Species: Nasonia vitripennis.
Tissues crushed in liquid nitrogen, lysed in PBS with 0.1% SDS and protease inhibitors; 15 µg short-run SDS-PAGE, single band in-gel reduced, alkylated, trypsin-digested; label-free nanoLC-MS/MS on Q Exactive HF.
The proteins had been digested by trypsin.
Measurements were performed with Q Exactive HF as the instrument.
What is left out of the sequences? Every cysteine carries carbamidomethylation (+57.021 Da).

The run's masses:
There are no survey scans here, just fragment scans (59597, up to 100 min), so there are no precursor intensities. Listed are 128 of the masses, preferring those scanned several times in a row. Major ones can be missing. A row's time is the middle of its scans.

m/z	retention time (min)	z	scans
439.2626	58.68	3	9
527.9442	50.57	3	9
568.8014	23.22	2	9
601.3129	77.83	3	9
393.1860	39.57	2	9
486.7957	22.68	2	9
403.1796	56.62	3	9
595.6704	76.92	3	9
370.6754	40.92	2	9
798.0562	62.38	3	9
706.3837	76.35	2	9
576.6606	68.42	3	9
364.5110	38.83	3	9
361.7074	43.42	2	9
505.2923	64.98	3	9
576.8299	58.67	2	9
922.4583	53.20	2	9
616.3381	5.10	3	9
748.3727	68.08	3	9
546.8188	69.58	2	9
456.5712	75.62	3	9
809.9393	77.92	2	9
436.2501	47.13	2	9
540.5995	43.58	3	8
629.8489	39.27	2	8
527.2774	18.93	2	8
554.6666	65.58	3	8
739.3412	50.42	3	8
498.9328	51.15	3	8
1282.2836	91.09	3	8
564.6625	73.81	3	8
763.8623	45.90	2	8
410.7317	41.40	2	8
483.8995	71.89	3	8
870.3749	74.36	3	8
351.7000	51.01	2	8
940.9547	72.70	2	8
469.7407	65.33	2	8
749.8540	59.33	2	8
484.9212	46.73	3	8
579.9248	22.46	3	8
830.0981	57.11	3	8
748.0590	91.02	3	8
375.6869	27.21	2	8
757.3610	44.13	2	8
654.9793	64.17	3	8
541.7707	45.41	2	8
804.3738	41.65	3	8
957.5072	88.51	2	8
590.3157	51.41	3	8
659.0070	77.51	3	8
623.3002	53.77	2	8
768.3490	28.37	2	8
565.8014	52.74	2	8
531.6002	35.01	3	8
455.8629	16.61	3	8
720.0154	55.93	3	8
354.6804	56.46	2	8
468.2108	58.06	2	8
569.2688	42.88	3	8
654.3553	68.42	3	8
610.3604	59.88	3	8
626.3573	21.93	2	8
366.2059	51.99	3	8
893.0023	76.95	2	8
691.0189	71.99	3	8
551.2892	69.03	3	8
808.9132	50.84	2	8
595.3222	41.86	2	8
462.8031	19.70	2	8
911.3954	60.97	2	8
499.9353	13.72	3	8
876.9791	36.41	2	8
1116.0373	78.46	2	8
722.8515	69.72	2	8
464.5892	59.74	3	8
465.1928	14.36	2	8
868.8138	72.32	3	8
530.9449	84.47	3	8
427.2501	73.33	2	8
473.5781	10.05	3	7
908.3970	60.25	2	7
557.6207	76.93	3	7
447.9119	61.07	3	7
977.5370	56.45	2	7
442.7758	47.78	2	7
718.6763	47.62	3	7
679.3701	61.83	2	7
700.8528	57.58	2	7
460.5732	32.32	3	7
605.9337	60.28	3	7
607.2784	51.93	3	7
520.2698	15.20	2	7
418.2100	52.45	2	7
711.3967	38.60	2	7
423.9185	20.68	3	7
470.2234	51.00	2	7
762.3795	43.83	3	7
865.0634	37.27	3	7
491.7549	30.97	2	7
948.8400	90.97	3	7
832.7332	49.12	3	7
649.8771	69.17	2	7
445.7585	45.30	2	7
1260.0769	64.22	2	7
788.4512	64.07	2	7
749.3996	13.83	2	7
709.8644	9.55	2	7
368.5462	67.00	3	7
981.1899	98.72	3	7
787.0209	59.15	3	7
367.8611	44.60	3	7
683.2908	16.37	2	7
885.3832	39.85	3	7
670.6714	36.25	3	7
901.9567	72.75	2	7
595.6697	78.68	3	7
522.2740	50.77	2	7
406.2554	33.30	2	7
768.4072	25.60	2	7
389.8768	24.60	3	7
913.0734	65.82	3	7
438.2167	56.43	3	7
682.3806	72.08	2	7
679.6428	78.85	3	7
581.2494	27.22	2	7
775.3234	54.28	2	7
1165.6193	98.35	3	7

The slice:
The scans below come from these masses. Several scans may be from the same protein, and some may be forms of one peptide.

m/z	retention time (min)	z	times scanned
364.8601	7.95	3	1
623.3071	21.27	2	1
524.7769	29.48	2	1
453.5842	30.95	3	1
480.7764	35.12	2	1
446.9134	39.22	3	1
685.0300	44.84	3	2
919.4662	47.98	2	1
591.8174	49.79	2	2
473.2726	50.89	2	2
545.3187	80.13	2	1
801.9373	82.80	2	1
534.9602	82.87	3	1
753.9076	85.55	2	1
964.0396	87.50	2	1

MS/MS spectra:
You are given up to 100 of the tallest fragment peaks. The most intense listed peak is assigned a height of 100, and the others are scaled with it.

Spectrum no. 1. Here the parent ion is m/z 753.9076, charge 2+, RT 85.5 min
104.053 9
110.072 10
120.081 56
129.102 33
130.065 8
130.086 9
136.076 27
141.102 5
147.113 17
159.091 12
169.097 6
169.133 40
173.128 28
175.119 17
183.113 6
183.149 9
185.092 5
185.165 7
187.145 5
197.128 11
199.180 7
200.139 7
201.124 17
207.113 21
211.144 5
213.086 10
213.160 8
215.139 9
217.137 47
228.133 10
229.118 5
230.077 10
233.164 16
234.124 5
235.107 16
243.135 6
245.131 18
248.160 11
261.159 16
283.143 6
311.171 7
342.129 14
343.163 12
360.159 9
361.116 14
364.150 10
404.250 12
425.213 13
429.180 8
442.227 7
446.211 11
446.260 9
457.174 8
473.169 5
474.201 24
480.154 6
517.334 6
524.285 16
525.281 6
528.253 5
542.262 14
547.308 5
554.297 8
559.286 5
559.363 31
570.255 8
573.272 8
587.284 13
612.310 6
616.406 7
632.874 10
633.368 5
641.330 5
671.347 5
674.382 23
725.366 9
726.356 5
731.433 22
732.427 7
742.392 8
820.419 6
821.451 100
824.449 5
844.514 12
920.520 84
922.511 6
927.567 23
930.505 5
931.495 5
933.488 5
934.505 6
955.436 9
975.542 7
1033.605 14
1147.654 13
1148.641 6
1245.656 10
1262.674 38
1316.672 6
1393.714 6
Explained peaks:
175.119	y(1) +R
674.382	y(6)
821.451	y(7) +F
920.520	y(8) +V
1033.605	y(9) +L
1147.654	y(10) +N
1262.674	y(11) +D
1393.714	y(12) +M
245.131	b(2) +IM
360.159	b(3) +D
474.201	b(4) +N
587.284	b(5) +L
1245.656	y(11)-NH3
457.174	b(4)-NH3
570.255	b(5)-NH3
217.137	a(2)
343.163	internal-DNL
361.116	internal-MDN
442.227	internal-DNLV
104.053	Imm-M
120.081	Imm-F
Top hit: IMDNLVFDLSLAR
ID confidence: 0.90
Close rivals: none close

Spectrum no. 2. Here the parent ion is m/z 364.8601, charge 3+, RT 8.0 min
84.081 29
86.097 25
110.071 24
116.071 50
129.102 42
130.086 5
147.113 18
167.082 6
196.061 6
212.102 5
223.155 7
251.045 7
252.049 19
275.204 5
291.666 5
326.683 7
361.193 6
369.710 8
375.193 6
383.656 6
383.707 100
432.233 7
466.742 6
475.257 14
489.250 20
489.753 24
Explained peaks:
116.071	y(1) +P
326.683	b(6)++
383.707	b(7)++ +N
432.233	b(8)++ +P
489.250	b(9)++ +N
212.102	y(2)-H2O
375.193	b(7)-NH3++
Top hit: RRGPNANPNP
ID confidence: 0.90
Close rivals: none close

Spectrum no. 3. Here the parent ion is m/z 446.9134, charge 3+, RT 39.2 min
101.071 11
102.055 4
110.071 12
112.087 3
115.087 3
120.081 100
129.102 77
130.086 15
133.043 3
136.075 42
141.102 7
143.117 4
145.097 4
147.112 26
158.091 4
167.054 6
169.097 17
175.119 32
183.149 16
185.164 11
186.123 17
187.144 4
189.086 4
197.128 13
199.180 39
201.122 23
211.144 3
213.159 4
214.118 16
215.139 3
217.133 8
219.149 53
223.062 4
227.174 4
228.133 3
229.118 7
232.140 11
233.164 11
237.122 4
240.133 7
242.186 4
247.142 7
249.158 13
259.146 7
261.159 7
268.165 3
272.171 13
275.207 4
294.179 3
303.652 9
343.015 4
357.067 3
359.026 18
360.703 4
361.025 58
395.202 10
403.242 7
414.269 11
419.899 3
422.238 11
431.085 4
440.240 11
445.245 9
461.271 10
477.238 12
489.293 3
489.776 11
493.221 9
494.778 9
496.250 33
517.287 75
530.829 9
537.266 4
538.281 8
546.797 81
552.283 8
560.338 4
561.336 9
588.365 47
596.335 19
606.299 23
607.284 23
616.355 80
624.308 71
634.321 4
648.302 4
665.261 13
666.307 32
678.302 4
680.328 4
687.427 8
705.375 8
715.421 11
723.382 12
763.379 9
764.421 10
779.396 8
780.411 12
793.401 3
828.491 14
Explained peaks:
175.119	y(1) +R
232.140	y(2) +G
395.202	y(3) +Y
496.250	y(4) +T
624.308	y(5) +Q
723.382	y(6) +V
403.242	b(3) +RFV
517.287	b(4) +N
259.146	b(4)++
616.355	b(5) +V
715.421	b(6) +V
158.091	y(1)-NH3
606.299	y(5)-H2O
607.284	y(5)-NH3
303.652	y(5)-H2O++
489.293	a(4)
687.427	a(6)
101.071	Imm-Q
112.087	Imm-R-NH3
120.081	Imm-F
136.075	Imm-Y
Top hit: RFVNVVQTYGR
ID confidence: 0.99
Close rivals: none close

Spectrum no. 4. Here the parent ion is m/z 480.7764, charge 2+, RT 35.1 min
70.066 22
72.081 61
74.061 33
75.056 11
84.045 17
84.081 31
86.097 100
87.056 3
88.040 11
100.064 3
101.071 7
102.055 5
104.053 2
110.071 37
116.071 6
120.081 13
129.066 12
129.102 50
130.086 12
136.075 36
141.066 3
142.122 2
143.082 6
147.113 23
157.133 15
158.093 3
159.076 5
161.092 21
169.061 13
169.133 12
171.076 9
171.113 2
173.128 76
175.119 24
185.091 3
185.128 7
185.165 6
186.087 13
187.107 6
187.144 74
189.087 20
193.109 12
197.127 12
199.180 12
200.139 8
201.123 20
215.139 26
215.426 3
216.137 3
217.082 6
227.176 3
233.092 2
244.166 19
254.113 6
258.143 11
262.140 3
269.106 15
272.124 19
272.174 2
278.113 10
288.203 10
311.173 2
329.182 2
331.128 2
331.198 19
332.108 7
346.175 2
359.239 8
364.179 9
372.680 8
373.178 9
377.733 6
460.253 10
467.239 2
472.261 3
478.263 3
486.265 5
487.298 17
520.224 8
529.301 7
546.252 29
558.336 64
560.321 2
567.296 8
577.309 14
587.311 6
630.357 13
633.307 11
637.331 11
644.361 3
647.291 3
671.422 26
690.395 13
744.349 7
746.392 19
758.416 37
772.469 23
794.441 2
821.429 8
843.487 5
Explained peaks:
175.119	y(1) +R
288.203	y(2) +L
359.239	y(3) +A
487.298	y(4) +Q
558.336	y(5) +A
671.422	y(6) +I
772.469	y(7) +T
189.087	b(2) +TS
158.093	y(1)-NH3
377.733	y(7)-H2O++
171.076	b(2)-H2O
272.124	b(3)-H2O
74.061	a(1)
161.092	a(2)
262.140	a(3)
472.261	prec-NH3++
84.045	Imm-Q-NH3
86.097	Imm-L/I
101.071	Imm-Q
Top hit: TSTIAQALR
ID confidence: 0.99
Close rivals: none close

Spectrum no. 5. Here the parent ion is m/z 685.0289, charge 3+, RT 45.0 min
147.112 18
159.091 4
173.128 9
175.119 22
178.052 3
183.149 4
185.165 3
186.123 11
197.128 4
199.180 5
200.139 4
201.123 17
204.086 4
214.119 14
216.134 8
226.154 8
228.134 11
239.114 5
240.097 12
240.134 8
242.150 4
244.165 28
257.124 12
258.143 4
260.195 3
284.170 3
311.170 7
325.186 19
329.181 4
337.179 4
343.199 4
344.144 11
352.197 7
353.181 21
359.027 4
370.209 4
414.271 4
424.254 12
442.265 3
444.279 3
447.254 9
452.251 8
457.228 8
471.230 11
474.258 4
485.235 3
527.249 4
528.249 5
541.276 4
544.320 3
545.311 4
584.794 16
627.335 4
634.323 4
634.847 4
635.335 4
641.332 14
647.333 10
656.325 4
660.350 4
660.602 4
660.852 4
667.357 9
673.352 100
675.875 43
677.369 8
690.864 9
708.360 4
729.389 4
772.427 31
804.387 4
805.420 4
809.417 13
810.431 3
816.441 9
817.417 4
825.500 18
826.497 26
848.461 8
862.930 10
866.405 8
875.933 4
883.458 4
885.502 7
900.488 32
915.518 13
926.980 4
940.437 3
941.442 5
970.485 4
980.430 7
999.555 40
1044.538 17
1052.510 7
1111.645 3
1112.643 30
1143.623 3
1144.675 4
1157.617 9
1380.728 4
Explained peaks:
147.112	y(1) +K
447.254	y(4) +SNV
673.352	y(6) +PE
337.179	y(6)++
772.427	y(7) +V
885.502	y(8) +L
999.555	y(9) +N
1112.643	y(10) +L
675.875	y(12)++ +TH
805.420	y(14)++ +CV
862.930	y(15)++ +D
926.980	y(16)++ +K
970.485	y(17)++ +S
647.333	y(17)+++
201.123	b(2) +LS
804.387	b(7)
941.442	b(8) +H
471.230	b(8)++
584.794	b(10)++ +LN
641.332	b(11)++ +L
1380.728	b(12) +V
690.864	b(12)++
343.199	y(3)-NH3
656.325	y(6)-NH3
667.357	y(12)-NH3++
173.128	a(2)
186.123	internal-NV-CO
197.128	internal-VP
200.139	internal-LN-CO
214.119	internal-NV
216.134	internal-SK
228.134	internal-LN
239.114	internal-TH
352.197	internal-THL
424.254	internal-NLVP
Top hit: LSKDCVTHLNLVPESNVK
ID confidence: 0.99
Close rivals: none close

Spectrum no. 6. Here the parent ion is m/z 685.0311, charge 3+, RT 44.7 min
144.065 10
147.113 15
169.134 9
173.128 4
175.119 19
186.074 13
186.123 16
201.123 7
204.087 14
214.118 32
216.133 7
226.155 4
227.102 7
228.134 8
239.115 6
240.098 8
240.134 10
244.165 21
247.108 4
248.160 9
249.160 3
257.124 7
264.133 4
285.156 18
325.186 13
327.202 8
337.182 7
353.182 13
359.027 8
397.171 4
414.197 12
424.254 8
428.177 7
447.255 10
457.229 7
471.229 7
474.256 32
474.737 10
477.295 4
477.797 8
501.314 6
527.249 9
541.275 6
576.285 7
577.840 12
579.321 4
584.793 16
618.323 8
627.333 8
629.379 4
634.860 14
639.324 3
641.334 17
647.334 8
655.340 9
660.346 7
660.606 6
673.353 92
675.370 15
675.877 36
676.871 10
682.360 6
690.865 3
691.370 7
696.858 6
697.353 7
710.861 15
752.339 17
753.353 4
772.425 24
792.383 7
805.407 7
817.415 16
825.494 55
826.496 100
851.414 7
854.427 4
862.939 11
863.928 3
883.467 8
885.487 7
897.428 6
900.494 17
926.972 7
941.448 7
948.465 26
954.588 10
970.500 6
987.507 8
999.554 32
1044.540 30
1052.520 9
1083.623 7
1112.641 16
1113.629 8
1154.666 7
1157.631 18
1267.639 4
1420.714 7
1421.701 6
The same precursor as scan 5 and at about the same time. The peaks in common include that scan's y(9), y(10), y(12)++, y(14)++, y(15)++, y(16)++, y(17)++ and y(17)+++.
Explained peaks:
147.113	y(1) +K
447.255	y(4) +SNV
673.353	y(6) +PE
337.182	y(6)++
772.425	y(7) +V
885.487	y(8) +L
999.554	y(9) +N
1112.641	y(10) +L
675.877	y(12)++ +TH
805.407	y(14)++ +CV
862.939	y(15)++ +D
926.972	y(16)++ +K
618.323	y(16)+++
970.500	y(17)++ +S
647.334	y(17)+++
201.123	b(2) +LS
941.448	b(8)
471.229	b(8)++
584.793	b(10)++ +LN
641.334	b(11)++ +L
690.865	b(12)++ +V
655.340	y(6)-H2O
854.427	y(15)-NH3++
576.285	b(10)-NH3++
682.360	b(12)-NH3++
173.128	a(2)
424.254	internal-NLVP
428.177	internal-PESN
527.249	internal-PESNV
Top hit: LSKDCVTHLNLVPESNVK
ID confidence: 0.99
Close rivals: none close
Looks chimeric with: NVIGGISQQAVER (2+, m/z 685.87): y(1) 175.119, b(2) 214.118, b(3) 327.202, y(7) 817.415, y(10) 1044.540, y(11) 1157.631

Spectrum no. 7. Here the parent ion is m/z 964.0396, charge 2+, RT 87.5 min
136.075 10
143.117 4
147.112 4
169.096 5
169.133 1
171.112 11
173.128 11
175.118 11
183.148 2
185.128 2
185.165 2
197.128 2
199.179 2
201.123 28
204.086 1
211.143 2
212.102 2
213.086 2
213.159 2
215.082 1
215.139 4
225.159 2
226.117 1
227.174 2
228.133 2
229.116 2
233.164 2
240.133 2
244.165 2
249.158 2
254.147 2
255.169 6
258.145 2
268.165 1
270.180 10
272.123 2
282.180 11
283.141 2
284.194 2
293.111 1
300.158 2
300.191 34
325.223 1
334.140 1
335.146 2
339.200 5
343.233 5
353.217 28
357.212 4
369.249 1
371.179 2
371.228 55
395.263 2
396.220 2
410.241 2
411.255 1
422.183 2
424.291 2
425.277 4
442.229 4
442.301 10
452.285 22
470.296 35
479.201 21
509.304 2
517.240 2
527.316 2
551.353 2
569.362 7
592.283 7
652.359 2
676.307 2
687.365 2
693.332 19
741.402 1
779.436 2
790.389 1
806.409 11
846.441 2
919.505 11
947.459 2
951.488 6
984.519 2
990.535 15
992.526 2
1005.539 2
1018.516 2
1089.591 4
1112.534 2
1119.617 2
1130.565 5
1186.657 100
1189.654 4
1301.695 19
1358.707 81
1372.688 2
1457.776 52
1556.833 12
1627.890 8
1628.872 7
Explained peaks:
175.118	y(1) +R
335.146	y(2) +C
422.183	y(3) +S
479.201	y(4) +G
592.283	y(5) +I
693.332	y(6) +T
806.409	y(7) +L
919.505	y(8) +L
990.535	y(9) +A
1089.591	y(10) +V
1186.657	y(11) +P
1301.695	y(12) +D
1358.707	y(13) +G
1457.776	y(14) +V
1556.833	y(15) +V
1627.890	y(16) +A
201.123	b(2) +SL
300.191	b(3) +V
371.228	b(4) +A
470.296	b(5) +V
569.362	b(6) +V
741.402	b(8) +GD
676.307	y(6)-NH3
282.180	b(3)-H2O
353.217	b(4)-H2O
452.285	b(5)-H2O
551.353	b(6)-H2O
173.128	a(2)
343.233	a(4)
442.301	a(5)
143.117	internal-VA-CO
169.133	internal-PV-CO
171.112	internal-VA
185.128	internal-AL
185.165	internal-LV-CO
197.128	internal-PV
199.179	internal-LL-CO
213.086	internal-DP
213.159	internal-LV
215.139	internal-LT
227.174	internal-LL
240.133	internal-IGS-H2O
258.145	internal-IGS
268.165	internal-PVA
270.180	internal-VAV
272.123	internal-VGD
284.194	internal-LVA
369.249	internal-VAVV
Top hit: SLVAVVGDPVALLTIGSCR
ID confidence: 0.99
Close rivals: none close

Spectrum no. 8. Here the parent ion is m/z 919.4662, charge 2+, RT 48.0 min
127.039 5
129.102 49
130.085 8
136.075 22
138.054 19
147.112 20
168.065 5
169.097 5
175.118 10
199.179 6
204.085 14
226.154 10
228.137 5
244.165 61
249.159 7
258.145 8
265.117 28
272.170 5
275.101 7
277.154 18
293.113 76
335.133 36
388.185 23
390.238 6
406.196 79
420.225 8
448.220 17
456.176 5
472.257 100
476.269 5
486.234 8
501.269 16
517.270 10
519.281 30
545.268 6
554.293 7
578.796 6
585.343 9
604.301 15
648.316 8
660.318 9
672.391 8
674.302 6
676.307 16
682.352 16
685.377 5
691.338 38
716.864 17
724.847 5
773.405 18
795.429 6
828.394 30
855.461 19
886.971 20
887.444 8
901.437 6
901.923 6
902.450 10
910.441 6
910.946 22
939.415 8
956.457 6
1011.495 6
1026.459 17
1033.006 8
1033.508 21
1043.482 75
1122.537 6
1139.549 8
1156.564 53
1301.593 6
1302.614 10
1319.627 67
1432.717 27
Explained peaks:
147.112	y(1) +K
517.270	y(4) +NQQ
604.301	y(5) +S
691.338	y(6) +S
828.394	y(7) +H
956.457	y(8) +Q
1043.482	y(9) +S
1156.564	y(10) +L
578.796	y(10)++
1319.627	y(11) +Y
660.318	y(11)++
1432.717	y(12) +L
716.864	y(12)++
773.405	y(13)++ +L
293.113	b(2) +EY
406.196	b(3) +L
519.281	b(4) +L
682.352	b(5) +Y
795.429	b(6) +L
129.102	y(1)-H2O
130.085	y(1)-NH3
258.145	y(2)-NH3
674.302	y(6)-NH3
939.415	y(8)-NH3
1026.459	y(9)-NH3
1139.549	y(10)-NH3
1302.614	y(11)-NH3
275.101	b(2)-H2O
388.185	b(3)-H2O
501.269	b(4)-H2O
265.117	a(2)
910.441	prec-H2O++
910.946	prec-NH3++
249.159	internal-YL-CO
277.154	internal-YL
390.238	internal-YLL
136.075	Imm-Y
Top hit: EYLLYLSQHSSNQQK
ID confidence: 0.90
Close rivals: none close

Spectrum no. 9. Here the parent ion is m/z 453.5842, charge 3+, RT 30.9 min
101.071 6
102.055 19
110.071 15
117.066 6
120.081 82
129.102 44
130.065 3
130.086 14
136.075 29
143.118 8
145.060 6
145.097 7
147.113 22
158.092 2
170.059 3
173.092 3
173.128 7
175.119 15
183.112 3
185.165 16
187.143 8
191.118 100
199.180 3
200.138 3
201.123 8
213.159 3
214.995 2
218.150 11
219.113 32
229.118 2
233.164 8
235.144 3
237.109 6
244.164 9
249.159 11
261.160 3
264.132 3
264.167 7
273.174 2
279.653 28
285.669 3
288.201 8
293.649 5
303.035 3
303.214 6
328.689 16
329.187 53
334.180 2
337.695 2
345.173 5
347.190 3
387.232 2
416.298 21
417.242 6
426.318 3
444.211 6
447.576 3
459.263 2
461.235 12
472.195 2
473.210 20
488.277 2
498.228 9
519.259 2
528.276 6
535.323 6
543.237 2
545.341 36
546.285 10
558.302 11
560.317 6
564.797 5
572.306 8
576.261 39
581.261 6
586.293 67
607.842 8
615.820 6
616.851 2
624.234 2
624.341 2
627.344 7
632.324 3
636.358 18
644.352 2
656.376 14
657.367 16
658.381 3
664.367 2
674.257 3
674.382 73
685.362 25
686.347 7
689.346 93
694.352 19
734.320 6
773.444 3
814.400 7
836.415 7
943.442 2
Explained peaks:
147.113	y(1) +K
303.214	y(2) +R
416.298	y(3) +L
545.341	y(4) +E
273.174	y(4)++
674.382	y(5) +E
337.695	y(5)++
773.444	y(6) +V
387.232	y(6)++
607.842	y(10)++
636.358	y(11)++ +G
145.060	b(2) +SG
473.210	b(5) +GRD
237.109	b(5)++
586.293	b(6) +L
293.649	b(6)++
685.362	b(7) +V
814.400	b(8) +E
943.442	b(9) +E
129.102	y(1)-H2O
130.086	y(1)-NH3
200.138	y(3)-NH3++
264.167	y(4)-H2O++
656.376	y(5)-H2O
328.689	y(5)-H2O++
334.180	b(7)-H2O++
117.066	a(2)
558.302	a(6)
657.367	a(7)
447.576	prec-H2O+++
528.276	internal-EELR
102.055	Imm-E
Top hit: SGGRDLVEELRK
ID confidence: 0.99
Close rivals: none close

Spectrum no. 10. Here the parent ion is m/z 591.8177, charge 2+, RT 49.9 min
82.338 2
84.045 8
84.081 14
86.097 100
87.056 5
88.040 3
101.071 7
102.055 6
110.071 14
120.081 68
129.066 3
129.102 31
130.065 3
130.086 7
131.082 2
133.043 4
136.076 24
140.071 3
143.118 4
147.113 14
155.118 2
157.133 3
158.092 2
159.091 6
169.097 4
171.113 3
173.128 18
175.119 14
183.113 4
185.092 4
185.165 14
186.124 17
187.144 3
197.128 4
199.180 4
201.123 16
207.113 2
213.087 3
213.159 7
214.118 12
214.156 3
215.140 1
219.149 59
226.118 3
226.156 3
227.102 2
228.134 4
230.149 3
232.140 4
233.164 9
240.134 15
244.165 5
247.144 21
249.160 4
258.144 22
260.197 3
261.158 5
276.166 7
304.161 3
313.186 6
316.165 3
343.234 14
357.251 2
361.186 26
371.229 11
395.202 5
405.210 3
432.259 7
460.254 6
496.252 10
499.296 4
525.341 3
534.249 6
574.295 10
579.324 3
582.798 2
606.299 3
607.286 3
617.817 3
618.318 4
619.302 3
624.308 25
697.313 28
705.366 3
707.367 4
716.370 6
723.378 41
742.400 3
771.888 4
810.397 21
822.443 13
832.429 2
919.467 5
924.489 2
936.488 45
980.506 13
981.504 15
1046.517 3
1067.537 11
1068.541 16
Against scan 3, this peptide measures about 156.10 Da lighter. Recurring here: that scan's y(1), y(2), y(3), y(4), y(5) and y(6). Moved by the same mass: that scan's b(3) to 247.144 (b(2) here), b(4) to 361.186 (b(3) here), b(5) to 460.254 (b(4) here).
Explained peaks:
175.119	y(1) +R
232.140	y(2) +G
395.202	y(3) +Y
496.252	y(4) +T
624.308	y(5) +Q
723.378	y(6) +V
822.443	y(7) +V
936.488	y(8) +N
247.144	b(2) +FV
361.186	b(3) +N
460.254	b(4) +V
158.092	y(1)-NH3
606.299	y(5)-H2O
607.286	y(5)-NH3
705.366	y(6)-H2O
919.467	y(8)-NH3
219.149	a(2)
432.259	a(4)
313.186	internal-VNV
84.045	Imm-Q-NH3
87.056	Imm-N
101.071	Imm-Q
120.081	Imm-F
136.076	Imm-Y
Top hit: FVNVVQTYGR
ID confidence: 0.99
Close rivals: none close

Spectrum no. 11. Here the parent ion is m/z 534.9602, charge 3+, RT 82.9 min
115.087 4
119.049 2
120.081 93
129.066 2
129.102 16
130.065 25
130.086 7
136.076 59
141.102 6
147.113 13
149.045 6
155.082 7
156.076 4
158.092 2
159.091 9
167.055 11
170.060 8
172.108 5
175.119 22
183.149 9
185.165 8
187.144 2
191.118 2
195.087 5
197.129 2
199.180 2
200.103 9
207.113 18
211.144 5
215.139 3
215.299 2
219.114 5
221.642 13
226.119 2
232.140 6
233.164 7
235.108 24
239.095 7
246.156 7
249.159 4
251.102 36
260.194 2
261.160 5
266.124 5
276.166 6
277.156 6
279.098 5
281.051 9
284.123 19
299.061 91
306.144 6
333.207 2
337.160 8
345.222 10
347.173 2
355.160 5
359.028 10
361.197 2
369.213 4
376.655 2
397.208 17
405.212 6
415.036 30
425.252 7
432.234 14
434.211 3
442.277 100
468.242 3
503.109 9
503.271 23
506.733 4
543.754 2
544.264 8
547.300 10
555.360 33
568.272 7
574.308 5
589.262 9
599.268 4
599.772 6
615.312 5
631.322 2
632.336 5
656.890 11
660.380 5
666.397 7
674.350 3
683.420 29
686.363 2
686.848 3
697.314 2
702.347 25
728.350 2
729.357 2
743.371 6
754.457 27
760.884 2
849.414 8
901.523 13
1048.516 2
Explained peaks:
175.119	y(1) +R
232.140	y(2) +G
345.222	y(3) +L
442.277	y(4) +P
221.642	y(4)++
555.360	y(5) +L
683.420	y(6) +Q
754.457	y(7) +A
901.523	y(8) +F
235.108	b(2) +YA
306.144	b(3) +A
589.262	b(6) +PGE
702.347	b(7) +L
849.414	b(8) +F
1048.516	b(10) +AQ
158.092	y(1)-NH3
425.252	y(4)-NH3
666.397	y(6)-NH3
207.113	a(2)
674.350	a(7)
155.082	internal-PG
172.108	internal-AQ-CO
183.149	internal-LP-CO
191.118	internal-FA-CO
200.103	internal-AQ
211.144	internal-LP
219.114	internal-FA
226.119	internal-APG
233.164	internal-LF-CO
261.160	internal-LF
284.123	internal-PGE
347.173	internal-FAQ
355.160	internal-APGE
397.208	internal-PGEL
615.312	internal-PGELFA
120.081	Imm-F
136.076	Imm-Y
Top hit: YAAPGELFAQLPLGR
ID confidence: 0.99
Close rivals: none close

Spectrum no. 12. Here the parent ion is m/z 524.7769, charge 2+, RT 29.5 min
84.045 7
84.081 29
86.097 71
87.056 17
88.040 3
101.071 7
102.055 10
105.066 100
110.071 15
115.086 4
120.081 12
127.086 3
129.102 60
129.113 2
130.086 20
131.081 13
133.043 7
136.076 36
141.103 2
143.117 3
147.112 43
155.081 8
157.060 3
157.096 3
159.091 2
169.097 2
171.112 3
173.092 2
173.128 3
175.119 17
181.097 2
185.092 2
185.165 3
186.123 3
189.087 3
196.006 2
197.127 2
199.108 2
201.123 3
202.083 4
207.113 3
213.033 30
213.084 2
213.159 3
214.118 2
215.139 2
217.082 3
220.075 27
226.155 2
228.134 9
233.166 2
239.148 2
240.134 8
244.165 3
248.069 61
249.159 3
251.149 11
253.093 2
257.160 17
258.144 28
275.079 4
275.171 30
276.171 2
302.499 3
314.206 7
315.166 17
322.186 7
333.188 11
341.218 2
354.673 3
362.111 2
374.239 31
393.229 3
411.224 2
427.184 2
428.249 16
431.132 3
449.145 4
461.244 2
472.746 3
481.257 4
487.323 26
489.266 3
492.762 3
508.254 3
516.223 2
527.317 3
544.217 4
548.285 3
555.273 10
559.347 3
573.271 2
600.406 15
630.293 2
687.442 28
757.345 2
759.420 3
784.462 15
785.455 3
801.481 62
Explained peaks:
147.112	y(1) +K
275.171	y(2) +Q
374.239	y(3) +V
487.323	y(4) +L
244.165	y(4)++
600.406	y(5) +L
687.442	y(6) +S
801.481	y(7) +N
481.257	y(8)++ +C
248.069	b(2) +SC
362.111	b(3) +N
449.145	b(4) +S
129.102	y(1)-H2O
130.086	y(1)-NH3
257.160	y(2)-H2O
258.144	y(2)-NH3
784.462	y(7)-NH3
472.746	y(8)-NH3++
431.132	b(4)-H2O
544.217	b(5)-H2O
220.075	a(2)
173.128	internal-SL-CO
185.165	internal-LV-CO
201.123	internal-SL
202.083	internal-NS
213.159	internal-LV
228.134	internal-VQ
275.079	internal-CN
314.206	internal-SLL
315.166	internal-NSL
341.218	internal-LVQ
428.249	internal-NSLL
84.045	Imm-Q-NH3
84.081	Imm-K-NH3
86.097	Imm-L/I
87.056	Imm-N
101.071	Imm-Q
133.043	Imm-C(cam)
Top hit: SCNSLLVQK
ID confidence: 0.99
Close rivals: none close

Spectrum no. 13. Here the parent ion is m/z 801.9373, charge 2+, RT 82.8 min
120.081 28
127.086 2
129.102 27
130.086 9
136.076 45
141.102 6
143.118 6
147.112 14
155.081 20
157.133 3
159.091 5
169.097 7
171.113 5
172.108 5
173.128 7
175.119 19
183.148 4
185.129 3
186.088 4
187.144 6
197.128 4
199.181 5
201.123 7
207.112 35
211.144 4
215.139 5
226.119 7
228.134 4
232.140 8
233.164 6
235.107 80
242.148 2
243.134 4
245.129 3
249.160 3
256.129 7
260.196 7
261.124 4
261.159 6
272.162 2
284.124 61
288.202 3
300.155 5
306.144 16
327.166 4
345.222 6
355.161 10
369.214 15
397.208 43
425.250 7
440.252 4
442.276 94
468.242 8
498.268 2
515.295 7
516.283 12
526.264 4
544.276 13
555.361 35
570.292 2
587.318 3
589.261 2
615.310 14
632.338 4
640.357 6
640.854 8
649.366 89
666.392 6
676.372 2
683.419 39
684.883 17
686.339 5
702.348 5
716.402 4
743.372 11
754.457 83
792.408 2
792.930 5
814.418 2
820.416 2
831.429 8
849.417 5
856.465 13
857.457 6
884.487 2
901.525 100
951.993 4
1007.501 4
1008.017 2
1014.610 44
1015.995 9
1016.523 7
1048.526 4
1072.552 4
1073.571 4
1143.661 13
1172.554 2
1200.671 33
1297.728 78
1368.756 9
The same neutral mass as scan 11, in a different charge state and at about the same time. Shared peaks include scan 11's y(1), y(2), y(3), y(4), y(5), y(6), y(7) and y(8).
Explained peaks:
175.119	y(1) +R
232.140	y(2) +G
345.222	y(3) +L
442.276	y(4) +P
555.361	y(5) +L
683.419	y(6) +Q
754.457	y(7) +A
901.525	y(8) +F
1014.610	y(9) +L
1143.661	y(10) +E
1200.671	y(11) +G
1297.728	y(12) +P
649.366	y(12)++
1368.756	y(13) +A
684.883	y(13)++
235.107	b(2) +YA
306.144	b(3) +A
589.261	b(6) +PGE
702.348	b(7) +L
849.417	b(8) +F
425.250	y(4)-NH3
666.392	y(6)-NH3
369.214	y(7)-NH3++
640.357	y(12)-H2O++
640.854	y(12)-NH3++
676.372	y(13)-NH3++
207.112	a(2)
792.930	prec-H2O++
127.086	internal-PG-CO
141.102	internal-AP-CO
143.118	internal-LG-CO
155.081	internal-PG
169.097	internal-AP
171.113	internal-LG
183.148	internal-LP-CO
211.144	internal-LP
215.139	internal-EL-CO
226.119	internal-APG
233.164	internal-LF-CO
242.148	internal-QL
243.134	internal-EL
261.159	internal-LF
284.124	internal-PGE
300.155	internal-GEL
355.161	internal-APGE
397.208	internal-PGEL
544.276	internal-PGELF
615.310	internal-PGELFA
120.081	Imm-F
136.076	Imm-Y
Top hit: YAAPGELFAQLPLGR
ID confidence: 0.99
Close rivals: none close

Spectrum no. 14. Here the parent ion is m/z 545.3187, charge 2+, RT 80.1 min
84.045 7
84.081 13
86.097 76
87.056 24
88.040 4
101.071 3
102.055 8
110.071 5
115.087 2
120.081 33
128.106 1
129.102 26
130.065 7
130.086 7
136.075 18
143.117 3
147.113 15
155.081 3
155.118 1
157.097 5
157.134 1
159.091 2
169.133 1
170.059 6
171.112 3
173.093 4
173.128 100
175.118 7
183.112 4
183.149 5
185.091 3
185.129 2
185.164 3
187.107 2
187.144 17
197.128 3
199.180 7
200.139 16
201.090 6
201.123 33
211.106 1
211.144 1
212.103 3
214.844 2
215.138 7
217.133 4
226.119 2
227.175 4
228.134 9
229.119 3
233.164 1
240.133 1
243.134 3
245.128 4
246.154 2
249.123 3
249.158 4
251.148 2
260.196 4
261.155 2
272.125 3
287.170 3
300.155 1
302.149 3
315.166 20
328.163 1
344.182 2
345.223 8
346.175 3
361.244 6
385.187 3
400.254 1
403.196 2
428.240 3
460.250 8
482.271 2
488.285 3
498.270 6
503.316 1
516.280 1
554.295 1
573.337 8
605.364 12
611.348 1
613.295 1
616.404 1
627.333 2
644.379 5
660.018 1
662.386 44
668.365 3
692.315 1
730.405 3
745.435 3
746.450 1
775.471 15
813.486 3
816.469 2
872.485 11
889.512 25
Explained peaks:
147.113	y(1) +K
260.196	y(2) +I
361.244	y(3) +T
605.364	y(5) +PF
662.386	y(6) +G
775.471	y(7) +L
889.512	y(8) +N
201.123	b(2) +SL
315.166	b(3) +N
129.102	y(1)-H2O
130.086	y(1)-NH3
644.379	y(6)-H2O
872.485	y(8)-NH3
183.112	b(2)-H2O
173.128	a(2)
287.170	a(3)
143.117	internal-LG-CO
155.081	internal-GP
171.112	internal-LG
187.144	internal-TI-CO
197.128	internal-TI-H2O
200.139	internal-LN-CO
215.138	internal-TI
217.133	internal-PF-CO
228.134	internal-LN
245.128	internal-PF
249.123	internal-FT
302.149	internal-GPF
328.163	internal-PFT-H2O
346.175	internal-PFT
403.196	internal-GPFT
84.081	Imm-K-NH3
86.097	Imm-L/I
87.056	Imm-N
120.081	Imm-F
Top hit: SLNLGPFTIK
ID confidence: 0.99
Close rivals: none close

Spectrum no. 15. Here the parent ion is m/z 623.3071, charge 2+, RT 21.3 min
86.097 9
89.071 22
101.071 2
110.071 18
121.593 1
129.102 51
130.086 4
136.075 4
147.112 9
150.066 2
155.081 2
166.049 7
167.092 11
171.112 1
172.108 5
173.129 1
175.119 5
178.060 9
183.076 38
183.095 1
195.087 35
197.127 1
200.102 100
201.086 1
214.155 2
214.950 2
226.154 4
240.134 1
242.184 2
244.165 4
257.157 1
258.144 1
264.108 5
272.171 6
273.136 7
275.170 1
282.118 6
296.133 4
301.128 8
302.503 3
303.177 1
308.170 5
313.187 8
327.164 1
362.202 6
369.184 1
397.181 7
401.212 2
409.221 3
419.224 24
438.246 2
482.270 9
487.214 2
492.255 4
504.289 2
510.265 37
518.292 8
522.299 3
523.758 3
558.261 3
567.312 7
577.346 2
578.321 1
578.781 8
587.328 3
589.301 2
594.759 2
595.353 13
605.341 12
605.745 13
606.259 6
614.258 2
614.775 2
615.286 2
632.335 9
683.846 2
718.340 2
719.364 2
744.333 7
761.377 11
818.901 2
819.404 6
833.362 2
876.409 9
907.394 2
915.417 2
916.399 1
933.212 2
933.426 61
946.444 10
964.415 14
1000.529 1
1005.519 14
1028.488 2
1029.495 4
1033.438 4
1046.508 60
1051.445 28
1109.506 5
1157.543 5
Explained peaks:
147.112	y(1) +K
275.170	y(2) +Q
362.202	y(3) +S
419.224	y(4) +G
518.292	y(5) +V
632.335	y(6) +N
761.377	y(7) +E
876.409	y(8) +D
933.426	y(9) +G
1046.508	y(10) +L
523.758	y(10)++
200.102	b(2) +AQ
313.187	b(3) +L
129.102	y(1)-H2O
130.086	y(1)-NH3
258.144	y(2)-NH3
401.212	y(4)-H2O
915.417	y(9)-H2O
916.399	y(9)-NH3
1157.543	y(11)-NH3
578.781	y(11)-H2O++
183.076	b(2)-NH3
172.108	a(2)
171.112	internal-LG
86.097	Imm-L/I
101.071	Imm-Q
Top hit: AQLGDENVGSQK
ID confidence: 0.99
Close rivals: none close

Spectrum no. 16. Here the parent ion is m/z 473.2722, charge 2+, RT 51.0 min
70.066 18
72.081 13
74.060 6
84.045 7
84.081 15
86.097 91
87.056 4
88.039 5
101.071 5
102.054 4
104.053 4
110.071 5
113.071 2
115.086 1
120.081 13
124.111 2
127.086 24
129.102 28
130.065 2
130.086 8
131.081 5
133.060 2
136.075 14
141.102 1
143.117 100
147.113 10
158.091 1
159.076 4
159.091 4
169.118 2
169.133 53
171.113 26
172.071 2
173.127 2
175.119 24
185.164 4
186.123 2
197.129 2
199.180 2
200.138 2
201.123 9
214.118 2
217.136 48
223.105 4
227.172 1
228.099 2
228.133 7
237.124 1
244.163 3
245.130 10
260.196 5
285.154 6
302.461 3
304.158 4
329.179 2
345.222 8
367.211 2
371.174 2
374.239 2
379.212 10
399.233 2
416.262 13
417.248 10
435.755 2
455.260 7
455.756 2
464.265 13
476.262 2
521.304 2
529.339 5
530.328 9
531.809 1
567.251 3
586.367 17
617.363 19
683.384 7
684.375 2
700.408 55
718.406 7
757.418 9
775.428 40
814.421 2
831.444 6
Explained peaks:
175.119	y(1) +R
304.158	y(2) +E
417.248	y(3) +L
530.328	y(4) +L
617.363	y(5) +S
718.406	y(6) +T
775.428	y(7) +G
171.113	b(2) +GL
228.133	b(3) +G
329.179	b(4) +T
158.091	y(1)-NH3
399.233	y(3)-H2O
757.418	y(7)-H2O
379.212	y(7)-H2O++
435.755	y(8)-H2O++
143.117	a(2)
200.138	a(3)
464.265	prec-H2O++
131.081	internal-GT-CO
159.076	internal-GT
173.127	internal-SL-CO
201.123	internal-SL
74.060	Imm-T
84.045	Imm-E-H2O
86.097	Imm-L/I
102.054	Imm-E
Top hit: GLGTSLLER
ID confidence: 0.99
Close rivals: none close

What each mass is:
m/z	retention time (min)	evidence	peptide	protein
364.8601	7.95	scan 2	RRGPNANPNP	40S ribosomal protein S30 (A0A7M7HCB4)
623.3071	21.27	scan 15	AQLGDENVGSQK	histidine--tRNA ligase (A0A7M7Q843)
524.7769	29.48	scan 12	SCNSLLVQK	RNA helicase (A0A7M7GCF6)
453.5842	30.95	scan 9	SGGRDLVEELRK	histidine--tRNA ligase (A0A7M7Q843)
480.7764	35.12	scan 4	TSTIAQALR	RNA helicase (A0A7M7GCF6)
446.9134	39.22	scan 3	RFVNVVQTYGR	40S ribosomal protein S30 (A0A7M7HCB4)
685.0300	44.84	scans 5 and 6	LSKDCVTHLNLVPESNVK	RNA helicase (A0A7M7GCF6)
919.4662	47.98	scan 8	EYLLYLSQHSSNQQK	RNA helicase (A0A7M7GCF6)
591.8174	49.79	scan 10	FVNVVQTYGR	40S ribosomal protein S30 (A0A7M7HCB4)
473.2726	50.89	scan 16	GLGTSLLER	RNA helicase (A0A7M7GCF6)
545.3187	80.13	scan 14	SLNLGPFTIK	histidine--tRNA ligase (A0A7M7Q843)
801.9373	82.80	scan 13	YAAPGELFAQLPLGR	RNA helicase (A0A7M7GCF6)
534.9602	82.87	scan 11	YAAPGELFAQLPLGR	RNA helicase (A0A7M7GCF6)
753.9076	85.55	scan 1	IMDNLVFDLSLAR	histidine--tRNA ligase (A0A7M7Q843)
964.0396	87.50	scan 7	SLVAVVGDPVALLTIGSCR	RNA helicase (A0A7M7GCF6)

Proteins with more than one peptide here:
- Scans 1, 9, 14 and 15: 4 peptides of histidine--tRNA ligase (100121501, A0A7M7Q843). These scans cover residues 153-164, 312-321, 385-396 and 425-437 of its 615 residues.
- Scans 2, 3 and 10: 3 peptides of 40S ribosomal protein S30 (100115833, A0A7M7HCB4). These scans cover residues 109-129 of its 129 residues.
- Scans 4, 5, 6, 7, 8, 11, 12, 13 and 16: 7 peptides of RNA helicase (100680149, A0A7M7GCF6). These scans cover residues 182-196, 294-308, 323-331, 365-382, 473-481, 635-643 and 828-846 of its 927 residues.